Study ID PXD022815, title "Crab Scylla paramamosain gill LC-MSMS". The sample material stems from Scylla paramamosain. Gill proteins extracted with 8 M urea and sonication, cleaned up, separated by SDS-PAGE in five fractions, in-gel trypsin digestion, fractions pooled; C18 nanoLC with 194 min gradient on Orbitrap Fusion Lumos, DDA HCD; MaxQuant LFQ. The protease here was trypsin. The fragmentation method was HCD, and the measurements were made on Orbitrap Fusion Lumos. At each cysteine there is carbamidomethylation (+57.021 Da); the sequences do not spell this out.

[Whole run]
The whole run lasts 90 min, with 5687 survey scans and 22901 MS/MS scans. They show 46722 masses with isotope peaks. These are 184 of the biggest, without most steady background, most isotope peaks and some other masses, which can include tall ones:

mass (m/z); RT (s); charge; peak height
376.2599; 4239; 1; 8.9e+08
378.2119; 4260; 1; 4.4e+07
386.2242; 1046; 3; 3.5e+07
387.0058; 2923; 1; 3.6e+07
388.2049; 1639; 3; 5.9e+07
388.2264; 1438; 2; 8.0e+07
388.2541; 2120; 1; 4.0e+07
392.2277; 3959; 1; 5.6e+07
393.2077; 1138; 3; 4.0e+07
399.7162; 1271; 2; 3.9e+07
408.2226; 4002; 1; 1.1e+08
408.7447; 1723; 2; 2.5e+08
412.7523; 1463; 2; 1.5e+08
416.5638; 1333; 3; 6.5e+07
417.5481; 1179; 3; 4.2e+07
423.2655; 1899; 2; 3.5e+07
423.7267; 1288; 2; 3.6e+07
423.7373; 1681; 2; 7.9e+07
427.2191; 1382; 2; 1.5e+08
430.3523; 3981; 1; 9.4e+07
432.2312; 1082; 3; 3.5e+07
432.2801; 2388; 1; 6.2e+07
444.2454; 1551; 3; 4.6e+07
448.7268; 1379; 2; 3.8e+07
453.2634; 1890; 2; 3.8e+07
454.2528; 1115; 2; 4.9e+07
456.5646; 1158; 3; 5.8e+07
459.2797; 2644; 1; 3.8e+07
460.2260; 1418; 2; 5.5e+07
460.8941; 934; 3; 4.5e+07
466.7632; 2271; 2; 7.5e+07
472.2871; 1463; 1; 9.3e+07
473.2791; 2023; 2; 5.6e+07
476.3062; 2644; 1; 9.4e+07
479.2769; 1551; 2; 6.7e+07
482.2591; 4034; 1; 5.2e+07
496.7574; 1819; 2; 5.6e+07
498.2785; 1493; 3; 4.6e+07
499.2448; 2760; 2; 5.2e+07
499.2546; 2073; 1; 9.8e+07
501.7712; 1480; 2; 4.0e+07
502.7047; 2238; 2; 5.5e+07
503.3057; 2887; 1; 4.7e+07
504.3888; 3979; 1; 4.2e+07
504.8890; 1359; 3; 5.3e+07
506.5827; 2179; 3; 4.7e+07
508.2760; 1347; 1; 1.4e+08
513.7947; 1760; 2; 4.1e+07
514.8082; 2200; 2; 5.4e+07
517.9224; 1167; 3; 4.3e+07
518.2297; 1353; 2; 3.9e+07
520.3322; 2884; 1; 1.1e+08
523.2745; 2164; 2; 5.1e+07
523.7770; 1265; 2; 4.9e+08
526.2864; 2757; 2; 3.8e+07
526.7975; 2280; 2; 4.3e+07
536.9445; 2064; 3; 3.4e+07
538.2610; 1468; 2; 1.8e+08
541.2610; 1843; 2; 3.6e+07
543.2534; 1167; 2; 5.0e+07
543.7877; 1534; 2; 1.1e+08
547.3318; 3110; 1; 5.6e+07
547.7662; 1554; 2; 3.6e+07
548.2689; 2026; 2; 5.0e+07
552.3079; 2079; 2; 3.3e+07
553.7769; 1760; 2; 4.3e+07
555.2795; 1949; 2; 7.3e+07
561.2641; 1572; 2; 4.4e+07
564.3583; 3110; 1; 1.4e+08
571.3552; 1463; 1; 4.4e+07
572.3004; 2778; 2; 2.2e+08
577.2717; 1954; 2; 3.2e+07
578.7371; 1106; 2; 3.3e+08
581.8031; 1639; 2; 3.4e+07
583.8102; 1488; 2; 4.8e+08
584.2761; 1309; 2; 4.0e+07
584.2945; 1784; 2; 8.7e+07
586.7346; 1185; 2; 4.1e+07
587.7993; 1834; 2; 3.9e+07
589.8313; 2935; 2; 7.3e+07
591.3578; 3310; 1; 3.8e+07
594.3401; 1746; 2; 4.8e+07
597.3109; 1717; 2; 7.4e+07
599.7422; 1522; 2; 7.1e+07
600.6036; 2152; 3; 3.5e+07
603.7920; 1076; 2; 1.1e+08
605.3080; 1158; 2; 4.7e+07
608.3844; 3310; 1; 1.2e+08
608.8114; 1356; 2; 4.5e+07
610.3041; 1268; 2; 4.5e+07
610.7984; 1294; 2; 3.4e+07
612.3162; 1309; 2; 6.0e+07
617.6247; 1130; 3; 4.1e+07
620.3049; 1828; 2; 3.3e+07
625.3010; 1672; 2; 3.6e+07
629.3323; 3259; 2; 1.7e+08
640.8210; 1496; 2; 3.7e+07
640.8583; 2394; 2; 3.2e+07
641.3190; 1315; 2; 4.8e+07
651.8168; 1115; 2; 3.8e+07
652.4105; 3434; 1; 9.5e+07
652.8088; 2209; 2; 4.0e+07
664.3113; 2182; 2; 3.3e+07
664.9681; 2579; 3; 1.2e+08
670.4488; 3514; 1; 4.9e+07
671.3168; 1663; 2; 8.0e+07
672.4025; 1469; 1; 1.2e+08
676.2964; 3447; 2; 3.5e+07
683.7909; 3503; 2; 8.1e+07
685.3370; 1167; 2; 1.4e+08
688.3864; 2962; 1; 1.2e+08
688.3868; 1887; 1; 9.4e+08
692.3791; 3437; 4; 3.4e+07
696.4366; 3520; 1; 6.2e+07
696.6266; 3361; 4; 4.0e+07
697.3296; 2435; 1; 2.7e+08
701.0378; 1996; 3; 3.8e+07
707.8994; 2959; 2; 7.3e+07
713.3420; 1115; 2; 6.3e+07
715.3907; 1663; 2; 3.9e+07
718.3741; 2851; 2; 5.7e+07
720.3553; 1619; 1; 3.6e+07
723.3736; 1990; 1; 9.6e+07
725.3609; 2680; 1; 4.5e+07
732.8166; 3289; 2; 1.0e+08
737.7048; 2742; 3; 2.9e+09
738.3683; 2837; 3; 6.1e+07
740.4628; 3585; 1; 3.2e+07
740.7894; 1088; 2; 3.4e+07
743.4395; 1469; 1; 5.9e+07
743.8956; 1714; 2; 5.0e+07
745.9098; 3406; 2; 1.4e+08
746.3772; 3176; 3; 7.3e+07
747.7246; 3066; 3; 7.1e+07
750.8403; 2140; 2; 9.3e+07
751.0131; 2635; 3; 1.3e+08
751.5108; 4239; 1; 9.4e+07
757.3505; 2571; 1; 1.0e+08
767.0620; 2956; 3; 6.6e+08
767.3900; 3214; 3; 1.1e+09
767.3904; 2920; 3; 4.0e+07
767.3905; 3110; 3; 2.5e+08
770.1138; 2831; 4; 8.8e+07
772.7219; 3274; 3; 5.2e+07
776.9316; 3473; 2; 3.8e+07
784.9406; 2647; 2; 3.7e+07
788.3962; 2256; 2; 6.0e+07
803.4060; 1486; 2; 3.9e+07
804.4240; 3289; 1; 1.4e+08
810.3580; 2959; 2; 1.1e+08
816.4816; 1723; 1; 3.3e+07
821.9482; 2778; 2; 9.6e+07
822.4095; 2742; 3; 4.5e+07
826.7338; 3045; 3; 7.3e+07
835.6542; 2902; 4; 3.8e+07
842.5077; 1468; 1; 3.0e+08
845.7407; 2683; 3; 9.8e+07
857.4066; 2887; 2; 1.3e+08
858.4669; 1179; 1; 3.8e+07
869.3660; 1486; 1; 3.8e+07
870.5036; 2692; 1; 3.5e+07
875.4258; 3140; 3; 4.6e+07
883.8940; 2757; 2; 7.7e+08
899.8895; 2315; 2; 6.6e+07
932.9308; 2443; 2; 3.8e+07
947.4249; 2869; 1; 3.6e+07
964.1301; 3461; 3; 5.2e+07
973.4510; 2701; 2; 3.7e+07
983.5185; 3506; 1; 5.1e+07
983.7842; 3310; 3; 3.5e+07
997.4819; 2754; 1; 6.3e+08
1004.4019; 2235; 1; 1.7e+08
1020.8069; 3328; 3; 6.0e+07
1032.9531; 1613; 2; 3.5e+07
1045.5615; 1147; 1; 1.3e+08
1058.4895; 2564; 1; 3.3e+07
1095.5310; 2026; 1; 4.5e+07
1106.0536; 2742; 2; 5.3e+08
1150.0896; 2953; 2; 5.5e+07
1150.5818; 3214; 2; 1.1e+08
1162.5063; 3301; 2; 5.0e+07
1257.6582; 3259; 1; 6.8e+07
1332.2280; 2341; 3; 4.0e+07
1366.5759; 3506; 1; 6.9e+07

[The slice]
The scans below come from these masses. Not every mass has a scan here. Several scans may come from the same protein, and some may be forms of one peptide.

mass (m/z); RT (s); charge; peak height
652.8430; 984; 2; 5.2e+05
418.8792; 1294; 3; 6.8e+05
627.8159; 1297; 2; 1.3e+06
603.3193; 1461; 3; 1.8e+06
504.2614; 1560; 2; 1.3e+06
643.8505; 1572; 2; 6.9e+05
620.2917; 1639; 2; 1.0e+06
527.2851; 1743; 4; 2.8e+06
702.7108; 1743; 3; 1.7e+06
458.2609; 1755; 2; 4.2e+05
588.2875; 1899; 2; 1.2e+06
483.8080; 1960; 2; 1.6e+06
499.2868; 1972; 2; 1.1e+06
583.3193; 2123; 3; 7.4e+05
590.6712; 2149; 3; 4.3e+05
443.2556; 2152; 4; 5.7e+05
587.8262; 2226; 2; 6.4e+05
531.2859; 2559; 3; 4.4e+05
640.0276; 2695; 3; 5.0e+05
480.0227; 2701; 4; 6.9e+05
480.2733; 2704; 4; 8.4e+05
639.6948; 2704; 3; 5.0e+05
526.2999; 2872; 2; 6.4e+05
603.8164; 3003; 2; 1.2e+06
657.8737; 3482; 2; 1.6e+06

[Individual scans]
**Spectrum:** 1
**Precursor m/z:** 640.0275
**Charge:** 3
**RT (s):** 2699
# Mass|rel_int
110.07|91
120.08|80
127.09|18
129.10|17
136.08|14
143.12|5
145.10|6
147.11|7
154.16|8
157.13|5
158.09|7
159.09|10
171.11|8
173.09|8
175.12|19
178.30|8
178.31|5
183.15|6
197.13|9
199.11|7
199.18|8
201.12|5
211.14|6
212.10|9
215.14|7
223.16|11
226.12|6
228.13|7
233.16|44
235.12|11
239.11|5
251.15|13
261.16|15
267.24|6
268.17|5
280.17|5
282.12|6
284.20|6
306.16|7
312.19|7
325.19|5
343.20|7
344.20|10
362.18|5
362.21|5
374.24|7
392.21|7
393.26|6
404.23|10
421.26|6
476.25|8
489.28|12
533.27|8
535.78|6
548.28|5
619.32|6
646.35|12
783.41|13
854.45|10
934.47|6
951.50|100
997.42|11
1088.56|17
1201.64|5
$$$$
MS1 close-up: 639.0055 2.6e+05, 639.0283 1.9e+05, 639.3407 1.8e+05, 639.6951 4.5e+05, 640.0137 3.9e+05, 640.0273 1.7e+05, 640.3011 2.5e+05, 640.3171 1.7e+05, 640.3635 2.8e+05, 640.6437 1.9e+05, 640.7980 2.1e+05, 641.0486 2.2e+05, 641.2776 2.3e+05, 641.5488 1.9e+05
Annotated peaks: 175.12: y1 | 404.23: y4 | 533.27: y5 | 646.35: y6 | 783.41: y7 | 392.21: y7²⁺ | 854.45: y8 | 951.50: y9 | 476.25: y9²⁺ | 1088.56: y10 | 1201.64: y11 | 261.16: b2 | 362.21: b3 | 158.09: y1-NH3 | 934.47: y9-NH3 | 535.78: y10-H2O²⁺ | 344.20: b3-H2O | 233.16: a2 | 143.12: int(IG-CO) | 145.10: int(TA-CO) | 171.11: int(IG) | 173.09: int(TA) | 197.13: int(LT-H2O) | 215.14: int(LT) | 223.16: int(LH-CO) | 235.12: int(HP) | 251.15: int(LH) | 284.20: int(IGL) | 306.16: int(HPA) | 343.20: int(TAIG) | 421.26: int(GLLH) | 548.28: int(PAHLE) | 619.32: int(PAHLEA) | 110.07: Imm-H | 120.08: Imm-F
Assignment: FLTAIGLLHPAHLEAASR as its M+1 isotope
Posterior probability: 0.99
From: Glutathione S-transferase kappa (O3P69_016784, A0AAW0SYB1)

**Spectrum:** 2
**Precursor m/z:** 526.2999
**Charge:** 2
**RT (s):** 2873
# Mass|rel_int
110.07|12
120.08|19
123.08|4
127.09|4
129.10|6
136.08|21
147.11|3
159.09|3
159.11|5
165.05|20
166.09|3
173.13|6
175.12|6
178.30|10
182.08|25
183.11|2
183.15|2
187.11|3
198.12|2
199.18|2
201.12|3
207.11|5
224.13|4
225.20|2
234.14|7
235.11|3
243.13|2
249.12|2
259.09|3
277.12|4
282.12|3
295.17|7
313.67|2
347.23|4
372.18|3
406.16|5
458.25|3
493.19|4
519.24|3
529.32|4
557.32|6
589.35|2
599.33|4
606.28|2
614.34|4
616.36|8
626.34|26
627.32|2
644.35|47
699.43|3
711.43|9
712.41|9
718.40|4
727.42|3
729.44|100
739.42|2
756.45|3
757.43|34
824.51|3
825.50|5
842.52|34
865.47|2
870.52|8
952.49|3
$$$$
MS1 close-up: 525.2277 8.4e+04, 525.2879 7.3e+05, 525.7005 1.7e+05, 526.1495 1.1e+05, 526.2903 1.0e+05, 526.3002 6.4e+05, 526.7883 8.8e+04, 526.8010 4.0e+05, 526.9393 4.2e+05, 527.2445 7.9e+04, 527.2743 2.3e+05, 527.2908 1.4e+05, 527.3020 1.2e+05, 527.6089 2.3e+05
Annotated peaks: 182.08: y1 | 295.17: y2 | 458.25: b4 | 557.32: b5 | 644.35: b6 | 757.43: b7 | 870.52: b8 | 626.34: b6-H2O | 627.32: b6-NH3 | 313.67: b6-H2O²⁺ | 739.42: b7-H2O | 529.32: a5 | 616.36: a6 | 729.44: a7 | 842.52: a8 | 120.08: Imm-F | 136.08: Imm-Y
Assignment: RPFGVSILY
Posterior probability: 0.99
From: Proteasome subunit alpha type (O3P69_016570, A0AAW0SXV0)

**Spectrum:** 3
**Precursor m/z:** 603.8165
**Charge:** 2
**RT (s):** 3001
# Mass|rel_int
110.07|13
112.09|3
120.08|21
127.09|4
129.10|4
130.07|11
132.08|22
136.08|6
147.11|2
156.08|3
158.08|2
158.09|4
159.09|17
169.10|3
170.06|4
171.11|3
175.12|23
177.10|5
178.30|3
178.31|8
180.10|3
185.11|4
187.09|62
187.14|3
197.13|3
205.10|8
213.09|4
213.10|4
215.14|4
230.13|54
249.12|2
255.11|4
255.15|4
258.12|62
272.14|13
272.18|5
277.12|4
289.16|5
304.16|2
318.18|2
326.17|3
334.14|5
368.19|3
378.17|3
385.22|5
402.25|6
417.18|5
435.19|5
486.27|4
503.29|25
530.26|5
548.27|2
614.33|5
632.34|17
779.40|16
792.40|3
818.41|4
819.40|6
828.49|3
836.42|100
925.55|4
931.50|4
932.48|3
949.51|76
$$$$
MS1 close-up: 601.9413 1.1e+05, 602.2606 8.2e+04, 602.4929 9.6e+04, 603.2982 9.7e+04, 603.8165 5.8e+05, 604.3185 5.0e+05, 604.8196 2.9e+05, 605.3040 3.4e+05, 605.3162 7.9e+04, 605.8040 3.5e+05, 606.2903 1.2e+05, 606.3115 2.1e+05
Annotated peaks: 175.12: y1 | 289.16: y2 | 402.25: y3 | 503.29: y4 | 632.34: y5 | 779.40: y6 | 836.42: y7 | 949.51: y8 | 258.12: b2 | 158.09: y1-NH3 | 272.14: y2-NH3 | 385.22: y3-NH3 | 486.27: y4-NH3 | 614.33: y5-H2O | 818.41: y7-H2O | 819.40: y7-NH3 | 931.50: y8-H2O | 932.48: y8-NH3 | 230.13: a2 | 171.11: int(LG) | 177.10: int(GF-CO) | 187.14: int(TL-CO) | 197.13: int(TL-H2O) | 205.10: int(GF) | 215.14: int(TL) | 249.12: int(FE-CO) | 277.12: int(FE) | 318.18: int(LGF) | 334.14: int(GFE) | 378.17: int(FET) | 435.19: int(GFET) | 112.09: Imm-R-NH3 | 120.08: Imm-F | 159.09: Imm-W
Assignment: AWLGFETLNR
Posterior probability: 0.99
From: Glutathione S-transferase kappa (O3P69_016784, A0AAW0SYB1)

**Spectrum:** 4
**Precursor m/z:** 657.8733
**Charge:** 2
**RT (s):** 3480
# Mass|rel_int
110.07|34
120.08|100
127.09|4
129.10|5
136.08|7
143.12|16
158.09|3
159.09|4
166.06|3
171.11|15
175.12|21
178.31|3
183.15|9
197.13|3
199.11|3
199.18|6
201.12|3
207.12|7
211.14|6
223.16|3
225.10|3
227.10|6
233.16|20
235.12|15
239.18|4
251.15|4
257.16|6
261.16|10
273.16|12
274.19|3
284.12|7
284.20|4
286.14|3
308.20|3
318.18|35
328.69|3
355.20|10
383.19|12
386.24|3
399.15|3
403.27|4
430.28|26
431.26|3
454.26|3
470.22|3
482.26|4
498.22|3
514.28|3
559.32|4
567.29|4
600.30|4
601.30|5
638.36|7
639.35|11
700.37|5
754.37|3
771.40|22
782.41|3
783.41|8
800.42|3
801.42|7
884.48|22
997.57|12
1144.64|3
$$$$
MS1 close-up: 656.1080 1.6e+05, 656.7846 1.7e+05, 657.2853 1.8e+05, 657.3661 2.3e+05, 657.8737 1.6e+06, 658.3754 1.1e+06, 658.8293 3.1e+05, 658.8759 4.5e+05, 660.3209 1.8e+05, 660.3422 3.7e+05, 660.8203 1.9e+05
Annotated peaks: 175.12: y1 | 274.19: y2 | 430.28: y4 | 559.32: y5 | 328.69: y6²⁺ | 771.40: y7 | 884.48: y8 | 997.57: y9 | 1144.64: y10 | 171.11: b2 | 318.18: b3 | 431.26: b4 | 158.09: y1-NH3 | 257.16: y2-NH3 | 638.36: y6-H2O | 639.35: y6-NH3 | 754.37: y7-NH3 | 143.12: a2 | 403.27: a4 | 199.11: int(PE-CO) | 227.10: int(PE) | 233.16: int(LF-CO) | 261.16: int(LF) | 284.12: int(PEG) | 286.14: int(EGV) | 383.19: int(PEGV) | 399.15: int(DPEG) | 482.26: int(PEGVV) | 120.08: Imm-F
Assignment: GLFLIDPEGVVR
Posterior probability: 0.99
From: thioredoxin-dependent peroxiredoxin (O3P69_011146, A0AAW0SSS3)

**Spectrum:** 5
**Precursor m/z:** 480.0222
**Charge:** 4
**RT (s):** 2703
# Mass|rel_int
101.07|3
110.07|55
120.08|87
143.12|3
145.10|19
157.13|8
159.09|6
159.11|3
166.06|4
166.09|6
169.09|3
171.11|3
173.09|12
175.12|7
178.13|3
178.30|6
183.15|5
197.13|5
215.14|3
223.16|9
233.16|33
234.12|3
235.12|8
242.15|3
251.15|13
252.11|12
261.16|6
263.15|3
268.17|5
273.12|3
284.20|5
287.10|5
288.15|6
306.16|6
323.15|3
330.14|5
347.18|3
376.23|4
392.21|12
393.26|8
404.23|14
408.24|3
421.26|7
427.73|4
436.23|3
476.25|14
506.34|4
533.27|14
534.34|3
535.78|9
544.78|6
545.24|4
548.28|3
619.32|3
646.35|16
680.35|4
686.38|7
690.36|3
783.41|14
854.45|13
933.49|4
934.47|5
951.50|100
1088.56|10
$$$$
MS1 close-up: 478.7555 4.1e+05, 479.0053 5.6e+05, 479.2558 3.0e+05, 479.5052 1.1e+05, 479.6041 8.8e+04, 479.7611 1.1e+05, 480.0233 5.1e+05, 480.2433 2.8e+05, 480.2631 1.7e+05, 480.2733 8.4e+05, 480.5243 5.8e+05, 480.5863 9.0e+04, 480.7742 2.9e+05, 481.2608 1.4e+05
Annotated peaks: 175.12: y1 | 404.23: y4 | 533.27: y5 | 646.35: y6 | 783.41: y7 | 392.21: y7²⁺ | 854.45: y8 | 427.73: y8²⁺ | 951.50: y9 | 476.25: y9²⁺ | 1088.56: y10 | 544.78: y10²⁺ | 686.38: y13²⁺ | 261.16: b2 | 933.49: y9-H2O | 934.47: y9-NH3 | 535.78: y10-H2O²⁺ | 233.16: a2 | 143.12: int(IG-CO) | 145.10: int(TA-CO) | 171.11: int(IG) | 173.09: int(TA) | 197.13: int(LT-H2O) | 215.14: int(LT) | 223.16: int(LH-CO) | 235.12: int(HP) | 242.15: int(AIG) | 251.15: int(LH) | 284.20: int(IGL) | 306.16: int(HPA) | 421.26: int(GLLH) | 548.28: int(PAHLE) | 619.32: int(PAHLEA) | 110.07: Imm-H | 120.08: Imm-F
Assignment: FLTAIGLLHPAHLEAASR
Posterior probability: 0.99
From: Glutathione S-transferase kappa (O3P69_016784, A0AAW0SYB1)

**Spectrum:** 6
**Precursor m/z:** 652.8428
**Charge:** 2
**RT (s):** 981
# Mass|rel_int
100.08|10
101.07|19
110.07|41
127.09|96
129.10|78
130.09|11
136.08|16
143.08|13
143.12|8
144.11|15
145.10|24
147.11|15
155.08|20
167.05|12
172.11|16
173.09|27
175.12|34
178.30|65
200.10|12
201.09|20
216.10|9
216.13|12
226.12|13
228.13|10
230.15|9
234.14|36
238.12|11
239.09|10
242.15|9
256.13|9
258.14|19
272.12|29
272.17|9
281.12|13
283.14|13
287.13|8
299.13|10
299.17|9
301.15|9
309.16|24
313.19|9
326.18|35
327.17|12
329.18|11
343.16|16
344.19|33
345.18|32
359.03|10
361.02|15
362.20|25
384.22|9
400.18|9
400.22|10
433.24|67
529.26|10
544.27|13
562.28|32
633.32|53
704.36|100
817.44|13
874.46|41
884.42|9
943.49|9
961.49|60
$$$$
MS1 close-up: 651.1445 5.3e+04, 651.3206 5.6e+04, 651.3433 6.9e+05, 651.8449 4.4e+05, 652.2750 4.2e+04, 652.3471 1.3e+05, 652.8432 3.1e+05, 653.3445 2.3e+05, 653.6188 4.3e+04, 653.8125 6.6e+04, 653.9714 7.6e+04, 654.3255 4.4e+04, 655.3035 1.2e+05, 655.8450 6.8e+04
Annotated peaks: 147.11: y1 | 234.14: y2 | 362.20: y3 | 433.24: y4 | 562.28: y5 | 633.32: y6 | 704.36: y7 | 817.44: y8 | 874.46: y9 | 961.49: y10 | 173.09: b2 | 344.19: b3 | 943.49: b10 | 129.10: y1-H2O | 130.09: y1-NH3 | 216.13: y2-H2O | 345.18: y3-NH3 | 544.27: y5-H2O | 400.22: y8-H2O²⁺ | 155.08: b2-H2O | 326.18: b3-H2O | 327.17: b3-NH3 | 145.10: a2 | 143.08: int(AA) | 172.11: int(AQ-CO) | 200.10: int(AQ) | 201.09: int(AE) | 216.10: int(QS) | 242.15: int(GIA) | 258.14: int(SGI) | 272.12: int(AAE) | 287.13: int(AQS) | 313.19: int(GIAA) | 329.18: int(SGIA) | 343.16: int(AAEA) | 400.18: int(AEAQ) | 101.07: Imm-Q
Assignment: ATK[Carbamyl]SGIAAEAQSK
Posterior probability: 0.90
From: Transgelin (O3P69_015485, A0AAW0T5X2)

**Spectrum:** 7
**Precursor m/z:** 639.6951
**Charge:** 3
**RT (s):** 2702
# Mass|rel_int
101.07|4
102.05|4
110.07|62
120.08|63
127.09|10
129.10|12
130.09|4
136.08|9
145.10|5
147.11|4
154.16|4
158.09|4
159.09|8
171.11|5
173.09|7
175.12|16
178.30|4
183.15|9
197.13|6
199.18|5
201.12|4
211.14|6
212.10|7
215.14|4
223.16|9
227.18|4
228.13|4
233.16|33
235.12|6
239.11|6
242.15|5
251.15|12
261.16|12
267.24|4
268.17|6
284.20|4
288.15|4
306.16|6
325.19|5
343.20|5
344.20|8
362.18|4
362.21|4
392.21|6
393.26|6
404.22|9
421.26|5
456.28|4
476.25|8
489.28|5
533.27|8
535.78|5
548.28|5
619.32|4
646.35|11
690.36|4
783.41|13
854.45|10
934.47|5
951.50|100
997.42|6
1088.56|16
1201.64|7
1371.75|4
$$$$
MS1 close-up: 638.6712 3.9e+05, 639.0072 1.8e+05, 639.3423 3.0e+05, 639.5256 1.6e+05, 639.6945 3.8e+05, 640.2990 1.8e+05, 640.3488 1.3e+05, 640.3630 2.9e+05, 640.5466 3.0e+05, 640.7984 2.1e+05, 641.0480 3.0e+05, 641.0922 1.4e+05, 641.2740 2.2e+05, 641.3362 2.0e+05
The same neutral mass as scan 5, in a different charge state and at about the same time. Recurring here: that scan's y5, y6, y7, y7²⁺, y8, y9, y9²⁺ and y10.
Annotated peaks: 175.12: y1 | 404.22: y4 | 533.27: y5 | 646.35: y6 | 783.41: y7 | 392.21: y7²⁺ | 854.45: y8 | 951.50: y9 | 476.25: y9²⁺ | 1088.56: y10 | 1201.64: y11 | 1371.75: y13 | 261.16: b2 | 362.21: b3 | 158.09: y1-NH3 | 934.47: y9-NH3 | 535.78: y10-H2O²⁺ | 344.20: b3-H2O | 233.16: a2 | 145.10: int(TA-CO) | 171.11: int(IG) | 173.09: int(TA) | 197.13: int(LT-H2O) | 199.18: int(LL-CO) | 215.14: int(LT) | 223.16: int(LH-CO) | 227.18: int(LL) | 235.12: int(HP) | 242.15: int(AIG) | 251.15: int(LH) | 284.20: int(IGL) | 306.16: int(HPA) | 343.20: int(TAIG) | 421.26: int(GLLH) | 548.28: int(PAHLE) | 619.32: int(PAHLEA) | 102.05: Imm-E | 110.07: Imm-H | 120.08: Imm-F
Assignment: FLTAIGLLHPAHLEAASR
Posterior probability: 0.99
From: Glutathione S-transferase kappa (O3P69_016784, A0AAW0SYB1)

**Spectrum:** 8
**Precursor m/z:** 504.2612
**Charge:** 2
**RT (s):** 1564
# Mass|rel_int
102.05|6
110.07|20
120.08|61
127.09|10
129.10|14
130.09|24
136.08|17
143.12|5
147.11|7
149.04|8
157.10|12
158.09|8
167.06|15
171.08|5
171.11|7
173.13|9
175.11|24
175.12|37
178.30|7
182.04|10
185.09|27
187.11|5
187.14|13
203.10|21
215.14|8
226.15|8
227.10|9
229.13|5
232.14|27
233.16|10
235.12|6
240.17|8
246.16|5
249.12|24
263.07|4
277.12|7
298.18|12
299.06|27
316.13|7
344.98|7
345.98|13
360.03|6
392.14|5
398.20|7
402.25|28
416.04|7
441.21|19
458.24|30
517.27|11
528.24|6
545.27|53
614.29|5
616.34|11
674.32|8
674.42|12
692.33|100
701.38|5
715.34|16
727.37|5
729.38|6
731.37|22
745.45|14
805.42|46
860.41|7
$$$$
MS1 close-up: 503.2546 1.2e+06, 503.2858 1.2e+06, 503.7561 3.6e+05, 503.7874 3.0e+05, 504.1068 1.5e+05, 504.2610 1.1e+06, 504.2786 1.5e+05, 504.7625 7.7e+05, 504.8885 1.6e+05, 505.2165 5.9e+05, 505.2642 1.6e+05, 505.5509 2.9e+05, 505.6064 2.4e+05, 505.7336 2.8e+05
Annotated peaks: 175.12: y1 | 232.14: y2 | 458.24: y4 | 545.27: y5 | 692.33: y6 | 805.42: y7 | 203.10: b2 | 158.09: y1-NH3 | 441.21: y4-NH3 | 528.24: y5-NH3 | 674.32: y6-H2O | 185.09: b2-H2O | 298.18: b3-H2O | 175.11: a2 | 187.14: int(TI-CO) | 215.14: int(TI) | 227.10: int(PE) | 102.05: Imm-E | 120.08: Imm-F
Assignment: TTIFSPEGR
Posterior probability: 0.99
From: Proteasome subunit alpha type (O3P69_016570, A0AAW0SXV0)

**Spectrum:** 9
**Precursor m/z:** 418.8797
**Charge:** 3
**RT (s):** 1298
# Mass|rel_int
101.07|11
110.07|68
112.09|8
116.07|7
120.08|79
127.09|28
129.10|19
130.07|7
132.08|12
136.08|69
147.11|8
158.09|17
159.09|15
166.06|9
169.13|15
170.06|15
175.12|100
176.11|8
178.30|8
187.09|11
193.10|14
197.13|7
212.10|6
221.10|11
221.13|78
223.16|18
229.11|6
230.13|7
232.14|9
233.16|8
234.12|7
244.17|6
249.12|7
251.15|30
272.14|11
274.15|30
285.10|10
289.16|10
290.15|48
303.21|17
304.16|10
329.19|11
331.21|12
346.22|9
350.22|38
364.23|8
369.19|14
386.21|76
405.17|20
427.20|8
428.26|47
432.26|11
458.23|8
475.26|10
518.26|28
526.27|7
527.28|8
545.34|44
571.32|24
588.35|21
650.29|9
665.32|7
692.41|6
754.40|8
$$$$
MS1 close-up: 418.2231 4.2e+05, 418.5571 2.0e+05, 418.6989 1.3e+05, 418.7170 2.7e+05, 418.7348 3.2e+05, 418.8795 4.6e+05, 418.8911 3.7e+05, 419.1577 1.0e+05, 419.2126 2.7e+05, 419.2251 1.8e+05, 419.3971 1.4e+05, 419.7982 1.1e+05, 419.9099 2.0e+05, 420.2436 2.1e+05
Annotated peaks: 175.12: y1 | 232.14: y2 | 331.21: y3 | 428.26: y4 | 285.10: b2 | 158.09: y1-NH3 | 221.10: b2-CH4SO | 650.29: b6-CH4SO | 110.07: Imm-H | 112.09: Imm-R-NH3
Assignment: HM[Oxidation]SINDLPVGR
Posterior probability: 0.99
From: thioredoxin-dependent peroxiredoxin (O3P69_011146, A0AAW0SSS3)

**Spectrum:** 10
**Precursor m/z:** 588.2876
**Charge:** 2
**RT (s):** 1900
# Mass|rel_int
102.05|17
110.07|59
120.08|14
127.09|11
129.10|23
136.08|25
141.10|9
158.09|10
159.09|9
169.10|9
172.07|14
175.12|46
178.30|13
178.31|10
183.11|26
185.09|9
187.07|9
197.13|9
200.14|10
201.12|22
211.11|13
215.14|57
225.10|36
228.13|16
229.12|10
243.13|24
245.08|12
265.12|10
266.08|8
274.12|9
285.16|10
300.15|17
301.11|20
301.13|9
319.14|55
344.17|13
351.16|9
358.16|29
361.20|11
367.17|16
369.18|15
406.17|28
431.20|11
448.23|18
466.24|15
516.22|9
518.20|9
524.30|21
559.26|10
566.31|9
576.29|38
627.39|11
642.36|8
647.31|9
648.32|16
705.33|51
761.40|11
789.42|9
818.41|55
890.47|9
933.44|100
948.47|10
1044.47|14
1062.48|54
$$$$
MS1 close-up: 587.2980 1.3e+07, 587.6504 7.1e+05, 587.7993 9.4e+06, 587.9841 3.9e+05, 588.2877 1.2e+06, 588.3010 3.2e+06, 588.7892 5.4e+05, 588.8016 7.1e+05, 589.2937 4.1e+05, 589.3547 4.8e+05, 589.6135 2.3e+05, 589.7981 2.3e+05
Annotated peaks: 175.12: y1 | 361.20: y2 | 448.23: y3 | 576.29: y4 | 705.33: y5 | 818.41: y6 | 933.44: y7 | 1062.48: y8 | 243.13: b2 | 358.16: b3 | 158.09: y1-NH3 | 344.17: y2-NH3 | 431.20: y3-NH3 | 559.26: y4-NH3 | 1044.47: y8-H2O | 215.14: a2 | 201.12: int(DI-CO) | 229.12: int(DI) | 245.08: int(ED) | 274.12: int(SW) | 102.05: Imm-E | 159.09: Imm-W
Assignment: IEDIEQSWR
Posterior probability: 0.99
From: ATP synthase subunit b (O3P69_016111, A0AAW0TA60)

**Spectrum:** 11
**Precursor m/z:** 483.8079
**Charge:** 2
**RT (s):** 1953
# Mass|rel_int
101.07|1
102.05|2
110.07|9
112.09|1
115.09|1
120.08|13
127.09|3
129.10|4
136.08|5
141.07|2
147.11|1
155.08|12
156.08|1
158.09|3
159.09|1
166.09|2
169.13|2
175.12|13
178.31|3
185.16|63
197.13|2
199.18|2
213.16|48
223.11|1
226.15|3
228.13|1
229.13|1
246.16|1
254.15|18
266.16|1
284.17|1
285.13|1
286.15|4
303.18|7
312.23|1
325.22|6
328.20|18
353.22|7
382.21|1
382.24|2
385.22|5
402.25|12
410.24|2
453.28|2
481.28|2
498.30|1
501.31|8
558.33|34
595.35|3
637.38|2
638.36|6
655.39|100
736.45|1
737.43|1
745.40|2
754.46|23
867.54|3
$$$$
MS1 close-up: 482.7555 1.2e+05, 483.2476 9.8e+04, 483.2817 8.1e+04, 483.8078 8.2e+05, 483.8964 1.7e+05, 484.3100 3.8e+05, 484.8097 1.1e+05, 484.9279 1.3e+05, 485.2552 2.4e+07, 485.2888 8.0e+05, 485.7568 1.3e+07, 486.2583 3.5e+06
Annotated peaks: 175.12: y1 | 246.16: y2 | 303.18: y3 | 402.25: y4 | 501.31: y5 | 558.33: y6 | 655.39: y7 | 328.20: y7²⁺ | 754.46: y8 | 867.54: y9 | 213.16: b2 | 312.23: b3 | 158.09: y1-NH3 | 229.13: y2-NH3 | 286.15: y3-NH3 | 385.22: y4-NH3 | 638.36: y7-NH3 | 737.43: y8-NH3 | 185.16: a2 | 127.09: int(PG-CO) | 155.08: int(PG) | 169.13: int(VP-CO) | 197.13: int(VP) | 228.13: int(VGA) | 254.15: int(VPG) | 353.22: int(VPGV) | 410.24: int(PGVVG) | 481.28: int(PGVVGA) | 112.09: Imm-R-NH3
Assignment: VIVPGVVGAR
Posterior probability: 0.99
From: Sulfite oxidase (O3P69_018271, A0AAW0TIW0)

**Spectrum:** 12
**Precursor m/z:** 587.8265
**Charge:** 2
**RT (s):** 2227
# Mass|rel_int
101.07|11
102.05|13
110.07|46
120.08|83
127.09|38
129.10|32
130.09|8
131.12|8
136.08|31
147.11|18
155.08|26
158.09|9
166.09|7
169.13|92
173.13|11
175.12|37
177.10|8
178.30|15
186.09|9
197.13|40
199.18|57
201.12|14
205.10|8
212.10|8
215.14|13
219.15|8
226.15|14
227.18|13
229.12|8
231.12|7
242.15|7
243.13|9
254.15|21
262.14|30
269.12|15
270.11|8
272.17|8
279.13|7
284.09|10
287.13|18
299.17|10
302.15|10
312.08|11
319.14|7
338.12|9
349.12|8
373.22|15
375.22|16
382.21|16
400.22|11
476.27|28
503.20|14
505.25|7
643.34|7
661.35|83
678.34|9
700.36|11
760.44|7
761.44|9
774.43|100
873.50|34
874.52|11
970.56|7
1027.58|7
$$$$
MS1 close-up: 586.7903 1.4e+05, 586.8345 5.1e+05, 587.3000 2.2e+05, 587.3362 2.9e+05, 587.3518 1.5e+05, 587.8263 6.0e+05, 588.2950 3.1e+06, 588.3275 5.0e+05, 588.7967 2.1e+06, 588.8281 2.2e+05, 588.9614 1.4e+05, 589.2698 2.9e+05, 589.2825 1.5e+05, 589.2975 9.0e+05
Annotated peaks: 147.11: y1 | 262.14: y2 | 375.22: y3 | 476.27: y4 | 661.35: y6 | 774.43: y7 | 873.50: y8 | 970.56: y9 | 1027.58: y10 | 205.10: b2 | 302.15: b3 | 129.10: y1-H2O | 130.09: y1-NH3 | 643.34: y6-H2O | 177.10: a2 | 254.15: int(GPV) | 269.12: int(GQT-H2O) | 287.13: int(GQT) | 299.17: int(IGQ) | 400.22: int(IGQT) | 101.07: Imm-Q | 120.08: Imm-F
Assignment: FGPVIGQTLDK
Posterior probability: 0.99
From: ATP synthase subunit b (O3P69_016111, A0AAW0TA60)

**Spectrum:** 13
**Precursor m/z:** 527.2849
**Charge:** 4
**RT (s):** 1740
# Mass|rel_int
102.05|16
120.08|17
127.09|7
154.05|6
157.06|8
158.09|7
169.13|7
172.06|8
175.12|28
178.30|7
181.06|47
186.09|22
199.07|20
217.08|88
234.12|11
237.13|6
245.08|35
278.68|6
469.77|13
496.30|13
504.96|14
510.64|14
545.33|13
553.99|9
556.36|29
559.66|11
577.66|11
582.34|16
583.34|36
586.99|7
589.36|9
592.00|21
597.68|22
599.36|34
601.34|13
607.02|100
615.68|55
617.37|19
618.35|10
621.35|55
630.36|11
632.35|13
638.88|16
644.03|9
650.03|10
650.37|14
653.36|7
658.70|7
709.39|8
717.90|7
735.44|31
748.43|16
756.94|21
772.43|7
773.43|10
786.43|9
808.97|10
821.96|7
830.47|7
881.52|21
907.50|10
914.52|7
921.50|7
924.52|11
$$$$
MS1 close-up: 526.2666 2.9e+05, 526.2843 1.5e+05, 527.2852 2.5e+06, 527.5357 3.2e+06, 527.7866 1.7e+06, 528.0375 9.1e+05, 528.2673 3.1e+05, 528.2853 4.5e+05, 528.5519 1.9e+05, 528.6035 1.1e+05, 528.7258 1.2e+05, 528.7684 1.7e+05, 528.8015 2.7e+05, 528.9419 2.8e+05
Annotated peaks: no ion series assigned
Assignment: none found

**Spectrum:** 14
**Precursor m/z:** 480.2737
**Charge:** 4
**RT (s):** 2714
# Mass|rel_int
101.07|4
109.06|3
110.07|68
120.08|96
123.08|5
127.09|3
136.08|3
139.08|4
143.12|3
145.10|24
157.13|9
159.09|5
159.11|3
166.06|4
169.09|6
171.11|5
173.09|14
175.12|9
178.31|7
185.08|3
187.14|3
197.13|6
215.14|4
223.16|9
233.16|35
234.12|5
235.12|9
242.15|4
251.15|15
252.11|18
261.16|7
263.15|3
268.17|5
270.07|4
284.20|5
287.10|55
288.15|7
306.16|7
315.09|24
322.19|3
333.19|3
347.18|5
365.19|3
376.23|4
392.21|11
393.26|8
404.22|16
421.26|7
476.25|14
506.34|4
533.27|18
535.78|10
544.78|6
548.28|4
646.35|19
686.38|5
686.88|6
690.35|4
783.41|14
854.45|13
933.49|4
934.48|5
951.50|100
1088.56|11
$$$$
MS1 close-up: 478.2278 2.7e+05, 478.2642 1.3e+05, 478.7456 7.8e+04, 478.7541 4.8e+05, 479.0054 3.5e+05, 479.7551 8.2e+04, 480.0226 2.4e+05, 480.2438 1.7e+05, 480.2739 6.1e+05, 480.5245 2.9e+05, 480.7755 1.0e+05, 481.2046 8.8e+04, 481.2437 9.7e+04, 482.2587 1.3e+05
Annotated peaks: 175.12: y1 | 333.19: y3 | 404.22: y4 | 533.27: y5 | 646.35: y6 | 783.41: y7 | 392.21: y7²⁺ | 854.45: y8 | 951.50: y9 | 476.25: y9²⁺ | 1088.56: y10 | 544.78: y10²⁺ | 686.38: y13²⁺ | 261.16: b2 | 933.49: y9-H2O | 934.48: y9-NH3 | 535.78: y10-H2O²⁺ | 233.16: a2 | 143.12: int(IG-CO) | 145.10: int(TA-CO) | 171.11: int(IG) | 173.09: int(TA) | 187.14: int(LT-CO) | 197.13: int(LT-H2O) | 215.14: int(LT) | 223.16: int(LH-CO) | 235.12: int(HP) | 242.15: int(AIG) | 251.15: int(LH) | 284.20: int(IGL) | 306.16: int(HPA) | 322.19: int(AHL) | 421.26: int(GLLH) | 548.28: int(PAHLE) | 110.07: Imm-H | 120.08: Imm-F | 686.88: y13²⁺ 13C
Assignment: FLTAIGLLHPAHLEAASR as its M+1 isotope
Posterior probability: 0.99
From: Glutathione S-transferase kappa (O3P69_016784, A0AAW0SYB1)

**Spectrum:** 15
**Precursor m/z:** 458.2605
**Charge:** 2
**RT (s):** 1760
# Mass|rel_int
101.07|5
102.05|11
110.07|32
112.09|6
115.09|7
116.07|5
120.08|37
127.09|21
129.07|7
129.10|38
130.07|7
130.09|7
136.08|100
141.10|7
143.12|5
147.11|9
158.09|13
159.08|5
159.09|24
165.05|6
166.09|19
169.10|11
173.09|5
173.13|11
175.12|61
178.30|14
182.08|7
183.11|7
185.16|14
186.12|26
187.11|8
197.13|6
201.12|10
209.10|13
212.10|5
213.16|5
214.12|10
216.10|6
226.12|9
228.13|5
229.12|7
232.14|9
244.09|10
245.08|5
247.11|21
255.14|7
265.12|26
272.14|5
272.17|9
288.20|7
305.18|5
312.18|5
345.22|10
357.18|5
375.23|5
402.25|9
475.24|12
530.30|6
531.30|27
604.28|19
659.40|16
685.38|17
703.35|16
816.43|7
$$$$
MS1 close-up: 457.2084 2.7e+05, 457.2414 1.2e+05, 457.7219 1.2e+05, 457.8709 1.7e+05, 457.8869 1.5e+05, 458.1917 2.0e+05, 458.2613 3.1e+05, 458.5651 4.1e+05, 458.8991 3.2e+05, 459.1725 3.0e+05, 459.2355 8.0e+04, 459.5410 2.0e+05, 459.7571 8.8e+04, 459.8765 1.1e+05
Annotated peaks: 175.12: y1 | 232.14: y2 | 345.22: y3 | 531.30: y4 | 214.12: b2 | 158.09: y1-NH3 | 685.38: y5-NH3 | 186.12: a2 | 112.09: Imm-R-NH3 | 159.09: Imm-W
Assignment: NVK[Carbamyl]WLGR
Posterior probability: 0.65
Could also be: [Carbamyl]-NVKWLGR 0.20
These differ only in where the modification sits.
From: Sulfite oxidase (O3P69_018271, A0AAW0TIW0)

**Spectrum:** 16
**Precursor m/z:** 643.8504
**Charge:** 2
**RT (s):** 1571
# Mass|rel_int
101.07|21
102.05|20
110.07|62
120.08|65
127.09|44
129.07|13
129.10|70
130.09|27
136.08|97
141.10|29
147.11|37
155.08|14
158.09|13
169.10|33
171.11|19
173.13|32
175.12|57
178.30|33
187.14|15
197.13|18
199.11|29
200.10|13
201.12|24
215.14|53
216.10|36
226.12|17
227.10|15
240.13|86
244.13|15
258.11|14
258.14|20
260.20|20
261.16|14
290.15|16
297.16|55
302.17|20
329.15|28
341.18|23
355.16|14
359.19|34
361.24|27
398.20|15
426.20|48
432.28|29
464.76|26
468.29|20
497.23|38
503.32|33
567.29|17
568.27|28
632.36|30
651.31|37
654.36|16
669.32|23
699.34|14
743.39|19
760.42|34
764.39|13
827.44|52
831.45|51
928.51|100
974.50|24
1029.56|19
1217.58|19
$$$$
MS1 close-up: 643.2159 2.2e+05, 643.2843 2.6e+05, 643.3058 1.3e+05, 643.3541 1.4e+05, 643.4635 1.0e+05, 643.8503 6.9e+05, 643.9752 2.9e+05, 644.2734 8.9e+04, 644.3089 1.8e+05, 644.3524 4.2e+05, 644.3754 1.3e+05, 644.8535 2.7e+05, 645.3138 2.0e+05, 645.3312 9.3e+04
Annotated peaks: 147.11: y1 | 260.20: y2 | 361.24: y3 | 432.28: y4 | 503.32: y5 | 632.36: y6 | 760.42: y7 | 831.45: y8 | 928.51: y9 | 464.76: y9²⁺ | 1029.56: y10 | 258.14: b3 | 359.19: b4 | 129.10: y1-H2O | 130.09: y1-NH3 | 743.39: y7-NH3 | 240.13: b3-H2O | 341.18: b4-H2O | 226.12: int(AAT-H2O) | 244.13: int(AAT) | 297.16: int(PAQ) | 302.17: int(SIT) | 329.15: int(AQE) | 398.20: int(TPAQ) | 426.20: int(PAQE) | 497.23: int(PAQEA) | 568.27: int(PAQEAA) | 101.07: Imm-Q | 102.05: Imm-E
Assignment: GSITPAQEAATLK
Posterior probability: 0.99
From: ATP synthase subunit b (O3P69_016111, A0AAW0TA60)

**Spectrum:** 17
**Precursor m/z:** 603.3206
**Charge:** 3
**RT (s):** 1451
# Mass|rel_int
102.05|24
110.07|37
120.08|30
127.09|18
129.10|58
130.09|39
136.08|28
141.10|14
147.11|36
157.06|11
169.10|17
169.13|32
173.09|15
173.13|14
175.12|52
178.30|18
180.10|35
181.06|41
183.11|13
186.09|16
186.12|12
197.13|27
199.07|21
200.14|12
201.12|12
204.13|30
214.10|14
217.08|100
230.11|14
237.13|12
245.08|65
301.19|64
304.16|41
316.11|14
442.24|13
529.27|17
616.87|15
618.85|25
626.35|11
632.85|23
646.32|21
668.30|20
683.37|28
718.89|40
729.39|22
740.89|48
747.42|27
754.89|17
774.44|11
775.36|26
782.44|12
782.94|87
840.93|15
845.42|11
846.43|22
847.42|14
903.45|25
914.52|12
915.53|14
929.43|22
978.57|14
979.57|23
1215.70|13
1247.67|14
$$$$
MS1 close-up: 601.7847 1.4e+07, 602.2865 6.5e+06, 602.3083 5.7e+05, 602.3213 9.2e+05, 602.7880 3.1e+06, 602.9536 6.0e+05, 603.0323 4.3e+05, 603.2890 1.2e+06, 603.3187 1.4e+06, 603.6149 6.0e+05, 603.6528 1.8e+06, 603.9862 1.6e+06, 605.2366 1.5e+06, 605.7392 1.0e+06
Annotated peaks: 147.11: y1 | 204.13: y2 | 301.19: y3 | 626.35: y6 | 978.57: y9 | 245.08: b2 | 316.11: b3 | 129.10: y1-H2O | 130.09: y1-NH3 | 186.12: y2-H2O | 217.08: a2 | 102.05: Imm-E | 120.08: Imm-F
Assignment: DEANFPRPVRPVEPGK
Posterior probability: 0.99
From: ATP synthase subunit b (O3P69_016111, A0AAW0TA60)

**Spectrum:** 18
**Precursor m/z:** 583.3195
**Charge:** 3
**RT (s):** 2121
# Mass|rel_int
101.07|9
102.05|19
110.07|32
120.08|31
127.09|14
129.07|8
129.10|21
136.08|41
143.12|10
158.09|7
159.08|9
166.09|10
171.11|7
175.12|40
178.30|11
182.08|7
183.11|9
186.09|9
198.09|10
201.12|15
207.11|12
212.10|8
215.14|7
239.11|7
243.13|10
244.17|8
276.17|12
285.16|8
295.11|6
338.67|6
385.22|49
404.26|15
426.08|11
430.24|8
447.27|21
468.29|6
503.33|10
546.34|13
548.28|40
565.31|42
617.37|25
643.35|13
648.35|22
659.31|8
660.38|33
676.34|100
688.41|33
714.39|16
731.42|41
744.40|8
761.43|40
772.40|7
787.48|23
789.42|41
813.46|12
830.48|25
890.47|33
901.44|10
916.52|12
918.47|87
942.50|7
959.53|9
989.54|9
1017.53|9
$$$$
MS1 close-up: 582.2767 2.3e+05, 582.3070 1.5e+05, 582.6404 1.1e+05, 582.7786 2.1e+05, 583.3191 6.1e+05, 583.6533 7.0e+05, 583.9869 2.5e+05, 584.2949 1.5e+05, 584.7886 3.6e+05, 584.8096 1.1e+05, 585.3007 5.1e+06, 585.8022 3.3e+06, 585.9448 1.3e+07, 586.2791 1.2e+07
Annotated peaks: 175.12: y1 | 276.17: y2 | 447.27: y3 | 546.34: y4 | 660.38: y5 | 731.42: y6 | 830.48: y7 | 959.53: y8 | 385.22: b3 | 548.28: b4 | 676.34: b5 | 338.67: b5²⁺ | 789.42: b6 | 918.47: b7 | 1017.53: b8 | 158.09: y1-NH3 | 430.24: y3-NH3 | 643.35: y5-NH3 | 714.39: y6-NH3 | 813.46: y7-NH3 | 942.50: y8-NH3 | 127.09: b2-NH3²⁺ | 659.31: b5-NH3 | 772.40: b6-NH3 | 901.44: b7-NH3 | 648.35: a5 | 761.43: a6 | 890.47: a7 | 989.54: a8 | 143.12: int(VA-CO) | 171.11: int(VA) | 186.09: int(AN) | 215.14: int(LE-CO) | 243.13: int(LE) | 285.16: int(VAN) | 101.07: Imm-Q | 102.05: Imm-E | 136.08: Imm-Y
Assignment: RLDYQLEVANVK[Carbamyl]TR
Posterior probability: 0.90
From: ATP synthase subunit b (O3P69_016111, A0AAW0TA60)

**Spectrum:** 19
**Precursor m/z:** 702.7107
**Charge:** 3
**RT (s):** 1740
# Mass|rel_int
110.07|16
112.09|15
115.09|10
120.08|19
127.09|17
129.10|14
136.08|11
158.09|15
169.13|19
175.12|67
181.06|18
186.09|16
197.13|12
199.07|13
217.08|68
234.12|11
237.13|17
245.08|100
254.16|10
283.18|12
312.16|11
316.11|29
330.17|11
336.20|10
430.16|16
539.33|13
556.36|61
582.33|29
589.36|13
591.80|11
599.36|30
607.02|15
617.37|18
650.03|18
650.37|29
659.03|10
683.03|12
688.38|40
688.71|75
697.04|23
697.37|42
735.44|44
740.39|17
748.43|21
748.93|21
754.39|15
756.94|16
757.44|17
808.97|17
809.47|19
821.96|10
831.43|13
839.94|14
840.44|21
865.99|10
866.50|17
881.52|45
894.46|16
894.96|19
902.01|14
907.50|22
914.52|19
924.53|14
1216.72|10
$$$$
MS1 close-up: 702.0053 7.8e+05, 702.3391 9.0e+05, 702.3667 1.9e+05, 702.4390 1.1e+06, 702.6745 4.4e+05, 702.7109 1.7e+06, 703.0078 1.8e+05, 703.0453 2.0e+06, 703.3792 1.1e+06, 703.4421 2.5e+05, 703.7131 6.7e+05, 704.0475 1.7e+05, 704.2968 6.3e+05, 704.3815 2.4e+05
Annotated peaks: 175.12: y1 | 599.36: y5 | 924.53: y8 | 245.08: b2 | 316.11: b3 | 430.16: b4 | 591.80: b10²⁺ | 754.39: b13²⁺ | 831.43: b15²⁺ | 158.09: y1-NH3 | 582.33: y5-NH3 | 907.50: y8-NH3 | 756.94: y13-NH3²⁺ | 217.08: a2 | 697.04: prec-NH3³⁺ | 112.09: Imm-R-NH3 | 120.08: Imm-F | 697.37: prec-NH3³⁺ 13C | 757.44: y13-NH3²⁺ 13C
Assignment: DEANFPRPVRPVEPGK[Carbamyl]VR
Posterior probability: 0.35
From: ATP synthase subunit b (O3P69_016111, A0AAW0TA60), if the peptide is right

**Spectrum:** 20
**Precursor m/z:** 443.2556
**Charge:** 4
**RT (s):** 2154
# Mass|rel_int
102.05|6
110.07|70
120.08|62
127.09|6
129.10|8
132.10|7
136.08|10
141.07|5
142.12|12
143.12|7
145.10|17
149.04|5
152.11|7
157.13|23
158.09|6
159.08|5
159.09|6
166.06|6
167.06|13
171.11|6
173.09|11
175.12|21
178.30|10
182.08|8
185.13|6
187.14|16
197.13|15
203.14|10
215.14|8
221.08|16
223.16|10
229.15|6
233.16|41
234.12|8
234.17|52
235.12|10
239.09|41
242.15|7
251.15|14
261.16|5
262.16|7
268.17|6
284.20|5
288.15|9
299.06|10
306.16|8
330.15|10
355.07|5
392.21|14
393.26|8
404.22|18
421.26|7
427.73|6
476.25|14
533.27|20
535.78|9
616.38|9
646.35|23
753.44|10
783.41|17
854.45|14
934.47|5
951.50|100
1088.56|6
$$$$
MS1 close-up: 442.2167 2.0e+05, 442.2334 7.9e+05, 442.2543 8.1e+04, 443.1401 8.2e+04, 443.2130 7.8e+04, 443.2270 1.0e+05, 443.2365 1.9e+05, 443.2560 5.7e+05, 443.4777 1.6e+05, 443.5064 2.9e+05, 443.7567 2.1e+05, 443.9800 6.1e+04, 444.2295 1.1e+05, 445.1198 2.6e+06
Compared with scan 5, this peptide measures about 147.07 Da lighter. Shared peaks include that scan's y6, y7, y7²⁺, y8, y8²⁺, y9, y9²⁺ and y10.
Annotated peaks: 175.12: y1 | 404.22: y4 | 533.27: y5 | 646.35: y6 | 783.41: y7 | 392.21: y7²⁺ | 854.45: y8 | 427.73: y8²⁺ | 951.50: y9 | 476.25: y9²⁺ | 1088.56: y10 | 215.14: b2 | 158.09: y1-NH3 | 934.47: y9-NH3 | 535.78: y10-H2O²⁺ | 197.13: b2-H2O | 268.17: b3-H2O | 187.14: a2 | 141.07: int(AS-H2O) | 143.12: int(IG-CO) | 145.10: int(TA-CO) | 157.13: int(AI-CO) | 159.08: int(AS) | 171.11: int(IG) | 173.09: int(TA) | 185.13: int(AI) | 223.16: int(LH-CO) | 235.12: int(HP) | 242.15: int(AIG) | 251.15: int(LH) | 284.20: int(IGL) | 306.16: int(HPA) | 421.26: int(GLLH) | 102.05: Imm-E | 110.07: Imm-H
Assignment: LTAIGLLHPAHLEAASR
Posterior probability: 0.99
From: Glutathione S-transferase kappa (O3P69_016784, A0AAW0SYB1)

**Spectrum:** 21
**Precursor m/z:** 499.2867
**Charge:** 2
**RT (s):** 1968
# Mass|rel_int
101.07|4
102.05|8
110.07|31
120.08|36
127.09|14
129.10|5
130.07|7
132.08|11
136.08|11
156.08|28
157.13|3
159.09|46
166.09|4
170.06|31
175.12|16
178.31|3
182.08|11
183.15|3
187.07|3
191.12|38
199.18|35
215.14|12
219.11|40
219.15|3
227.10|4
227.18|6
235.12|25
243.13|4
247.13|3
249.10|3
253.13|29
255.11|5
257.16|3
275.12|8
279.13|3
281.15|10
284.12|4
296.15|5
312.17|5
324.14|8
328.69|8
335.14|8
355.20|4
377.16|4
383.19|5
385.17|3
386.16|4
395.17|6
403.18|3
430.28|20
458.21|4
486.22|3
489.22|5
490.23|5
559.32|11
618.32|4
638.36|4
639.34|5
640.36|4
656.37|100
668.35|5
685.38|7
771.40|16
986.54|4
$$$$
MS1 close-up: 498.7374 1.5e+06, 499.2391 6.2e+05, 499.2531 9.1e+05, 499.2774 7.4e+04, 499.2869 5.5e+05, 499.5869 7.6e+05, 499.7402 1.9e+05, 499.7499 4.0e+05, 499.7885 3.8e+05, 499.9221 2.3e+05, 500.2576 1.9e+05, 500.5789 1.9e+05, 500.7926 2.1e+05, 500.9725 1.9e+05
Relative to scan 4, this peptide measures about 317.17 Da lighter. The peaks in common include that scan's y1, y4, y5, y6²⁺ and y7.
Annotated peaks: 175.12: y1 | 430.28: y4 | 559.32: y5 | 656.37: y6 | 328.69: y6²⁺ | 771.40: y7 | 227.18: b2 | 257.16: y2-NH3 | 638.36: y6-H2O | 639.34: y6-NH3 | 199.18: a2 | 284.12: int(PEG) | 383.19: int(PEGV) | 102.05: Imm-E
Assignment: LIDPEGVVR
Posterior probability: 0.99
From: thioredoxin-dependent peroxiredoxin (O3P69_011146, A0AAW0SSS3)

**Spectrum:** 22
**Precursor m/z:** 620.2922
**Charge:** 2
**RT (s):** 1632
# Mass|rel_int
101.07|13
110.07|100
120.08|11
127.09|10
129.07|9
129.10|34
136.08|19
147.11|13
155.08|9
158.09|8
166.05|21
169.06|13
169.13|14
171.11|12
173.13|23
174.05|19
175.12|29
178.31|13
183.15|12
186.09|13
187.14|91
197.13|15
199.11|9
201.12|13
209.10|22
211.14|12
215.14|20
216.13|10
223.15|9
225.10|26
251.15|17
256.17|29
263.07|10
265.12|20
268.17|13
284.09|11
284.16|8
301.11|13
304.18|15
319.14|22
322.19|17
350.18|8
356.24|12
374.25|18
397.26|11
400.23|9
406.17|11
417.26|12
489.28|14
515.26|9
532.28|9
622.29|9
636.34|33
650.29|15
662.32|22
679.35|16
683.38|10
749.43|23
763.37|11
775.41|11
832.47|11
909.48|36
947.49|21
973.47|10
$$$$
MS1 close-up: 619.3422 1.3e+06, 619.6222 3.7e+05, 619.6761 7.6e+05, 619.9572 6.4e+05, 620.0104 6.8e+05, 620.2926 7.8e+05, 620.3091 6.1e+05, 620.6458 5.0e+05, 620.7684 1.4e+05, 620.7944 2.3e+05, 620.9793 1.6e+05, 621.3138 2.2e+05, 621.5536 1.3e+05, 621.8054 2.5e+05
Annotated peaks: 175.12: y1 | 417.26: y3 | 532.28: y4 | 679.35: y5 | 186.09: b2 | 301.11: b3 | 400.23: y3-NH3 | 515.26: y4-NH3 | 662.32: y5-NH3 | 775.41: y6-NH3 | 169.06: b2-NH3 | 284.09: b3-NH3 | 158.09: a2 | 101.07: Imm-Q | 120.08: Imm-F
Assignment: GQDM[Oxidation]LFDAK[Carbamyl]R
Posterior probability: 0.85
From: ATP synthase subunit b (O3P69_016111, A0AAW0TA60)

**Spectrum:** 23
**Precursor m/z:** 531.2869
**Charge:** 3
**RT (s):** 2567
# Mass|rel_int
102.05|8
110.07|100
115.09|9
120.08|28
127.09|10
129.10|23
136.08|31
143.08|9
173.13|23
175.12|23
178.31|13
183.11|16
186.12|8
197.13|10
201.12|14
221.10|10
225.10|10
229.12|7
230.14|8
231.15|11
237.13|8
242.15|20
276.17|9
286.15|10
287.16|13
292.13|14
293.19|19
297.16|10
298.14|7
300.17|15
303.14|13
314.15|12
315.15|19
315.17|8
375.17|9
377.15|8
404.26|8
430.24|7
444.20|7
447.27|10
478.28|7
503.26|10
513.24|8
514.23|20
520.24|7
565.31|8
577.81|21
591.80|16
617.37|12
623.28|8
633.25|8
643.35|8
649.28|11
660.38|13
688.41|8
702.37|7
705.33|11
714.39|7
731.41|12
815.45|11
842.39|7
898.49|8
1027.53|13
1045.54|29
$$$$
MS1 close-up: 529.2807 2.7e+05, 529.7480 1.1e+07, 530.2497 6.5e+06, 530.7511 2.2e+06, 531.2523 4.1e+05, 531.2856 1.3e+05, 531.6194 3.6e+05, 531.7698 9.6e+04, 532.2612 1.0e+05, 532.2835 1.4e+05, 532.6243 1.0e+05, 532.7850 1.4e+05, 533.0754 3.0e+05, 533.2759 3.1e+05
Relative to scan 18, the neutral mass is about 156.10 Da lighter. Shared peaks include scan 18's y1, y2, y3, y5 and y6. Shifted by that mass: that scan's b3 to 229.12 (b2 here), b5 to 520.24 (b4 here).
Annotated peaks: 175.12: y1 | 276.17: y2 | 447.27: y3 | 660.38: y5 | 731.41: y6 | 229.12: b2 | 520.24: b4 | 430.24: y3-NH3 | 643.35: y5-NH3 | 714.39: y6-NH3 | 201.12: a2 | 102.05: Imm-E | 136.08: Imm-Y
Assignment: LDYQLEVANVK[Carbamyl]TR
Posterior probability: 0.75
From: ATP synthase subunit b (O3P69_016111, A0AAW0TA60), if the peptide is right

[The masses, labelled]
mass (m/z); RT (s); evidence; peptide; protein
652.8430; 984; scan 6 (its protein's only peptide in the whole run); ATK[Carbamyl]SGIAAEAQSK; Transgelin (A0AAW0T5X2) (rests on one peptide)
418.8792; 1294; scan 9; HM[Oxidation]SINDLPVGR; thioredoxin-dependent peroxiredoxin (A0AAW0SSS3)
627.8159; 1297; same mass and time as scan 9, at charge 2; HM[Oxidation]SINDLPVGR; thioredoxin-dependent peroxiredoxin (A0AAW0SSS3)
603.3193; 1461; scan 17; DEANFPRPVRPVEPGK; ATP synthase subunit b (A0AAW0TA60)
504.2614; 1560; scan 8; TTIFSPEGR; Proteasome subunit alpha type (A0AAW0SXV0)
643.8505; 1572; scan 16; GSITPAQEAATLK; ATP synthase subunit b (A0AAW0TA60)
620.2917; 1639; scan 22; GQDM[Oxidation]LFDAK[Carbamyl]R; ATP synthase subunit b (A0AAW0TA60)
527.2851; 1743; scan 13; no label; -
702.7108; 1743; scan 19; DEANFPRPVRPVEPGK[Carbamyl]VR (only a guess); ATP synthase subunit b (A0AAW0TA60), if the peptide is right
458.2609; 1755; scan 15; NVK[Carbamyl]WLGR (site uncertain); Sulfite oxidase (A0AAW0TIW0)
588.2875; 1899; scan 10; IEDIEQSWR; ATP synthase subunit b (A0AAW0TA60)
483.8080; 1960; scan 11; VIVPGVVGAR; Sulfite oxidase (A0AAW0TIW0)
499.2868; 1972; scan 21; LIDPEGVVR; thioredoxin-dependent peroxiredoxin (A0AAW0SSS3)
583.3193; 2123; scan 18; RLDYQLEVANVK[Carbamyl]TR; ATP synthase subunit b (A0AAW0TA60)
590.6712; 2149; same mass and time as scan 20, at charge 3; LTAIGLLHPAHLEAASR; Glutathione S-transferase kappa (A0AAW0SYB1)
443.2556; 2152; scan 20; LTAIGLLHPAHLEAASR; Glutathione S-transferase kappa (A0AAW0SYB1)
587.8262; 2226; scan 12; FGPVIGQTLDK; ATP synthase subunit b (A0AAW0TA60)
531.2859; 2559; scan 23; LDYQLEVANVK[Carbamyl]TR (uncertain); ATP synthase subunit b (A0AAW0TA60), if the peptide is right
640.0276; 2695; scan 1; FLTAIGLLHPAHLEAASR as its M+1 isotope; Glutathione S-transferase kappa (A0AAW0SYB1)
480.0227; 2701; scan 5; FLTAIGLLHPAHLEAASR; Glutathione S-transferase kappa (A0AAW0SYB1)
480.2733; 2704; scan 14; FLTAIGLLHPAHLEAASR as its M+1 isotope; Glutathione S-transferase kappa (A0AAW0SYB1)
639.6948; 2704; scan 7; FLTAIGLLHPAHLEAASR; Glutathione S-transferase kappa (A0AAW0SYB1)
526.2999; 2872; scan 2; RPFGVSILY; Proteasome subunit alpha type (A0AAW0SXV0)
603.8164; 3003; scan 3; AWLGFETLNR; Glutathione S-transferase kappa (A0AAW0SYB1)
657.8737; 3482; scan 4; GLFLIDPEGVVR; thioredoxin-dependent peroxiredoxin (A0AAW0SSS3)

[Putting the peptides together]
- Scans 1, 3, 5, 7, 14 and 20: 3 peptides of Glutathione S-transferase kappa (O3P69_016784, A0AAW0SYB1). These scans cover residues 30-39 and 113-130 of its 248 residues.
- Scans 2 and 8: 2 peptides of Proteasome subunit alpha type (O3P69_016570, A0AAW0SXV0). These scans cover residues 9-17 and 128-136 of its 262 residues.
- Scans 4, 9 and 21: 3 peptides of thioredoxin-dependent peroxiredoxin (O3P69_011146, A0AAW0SSS3). These scans cover residues 159-181 of its 229 residues.
- Scans 10, 12, 16, 17, 18 and 22: 6 peptides of ATP synthase subunit b (O3P69_016111, A0AAW0TA60). These scans cover residues 130-145, 208-218, 220-228, 254-263, 288-301 and 317-329 of its 342 residues. Scans 19 and 23 may belong here too.
- Scans 11 and 15: 2 peptides of Sulfite oxidase (O3P69_018271, A0AAW0TIW0). These scans cover residues 357-373 of its 538 residues.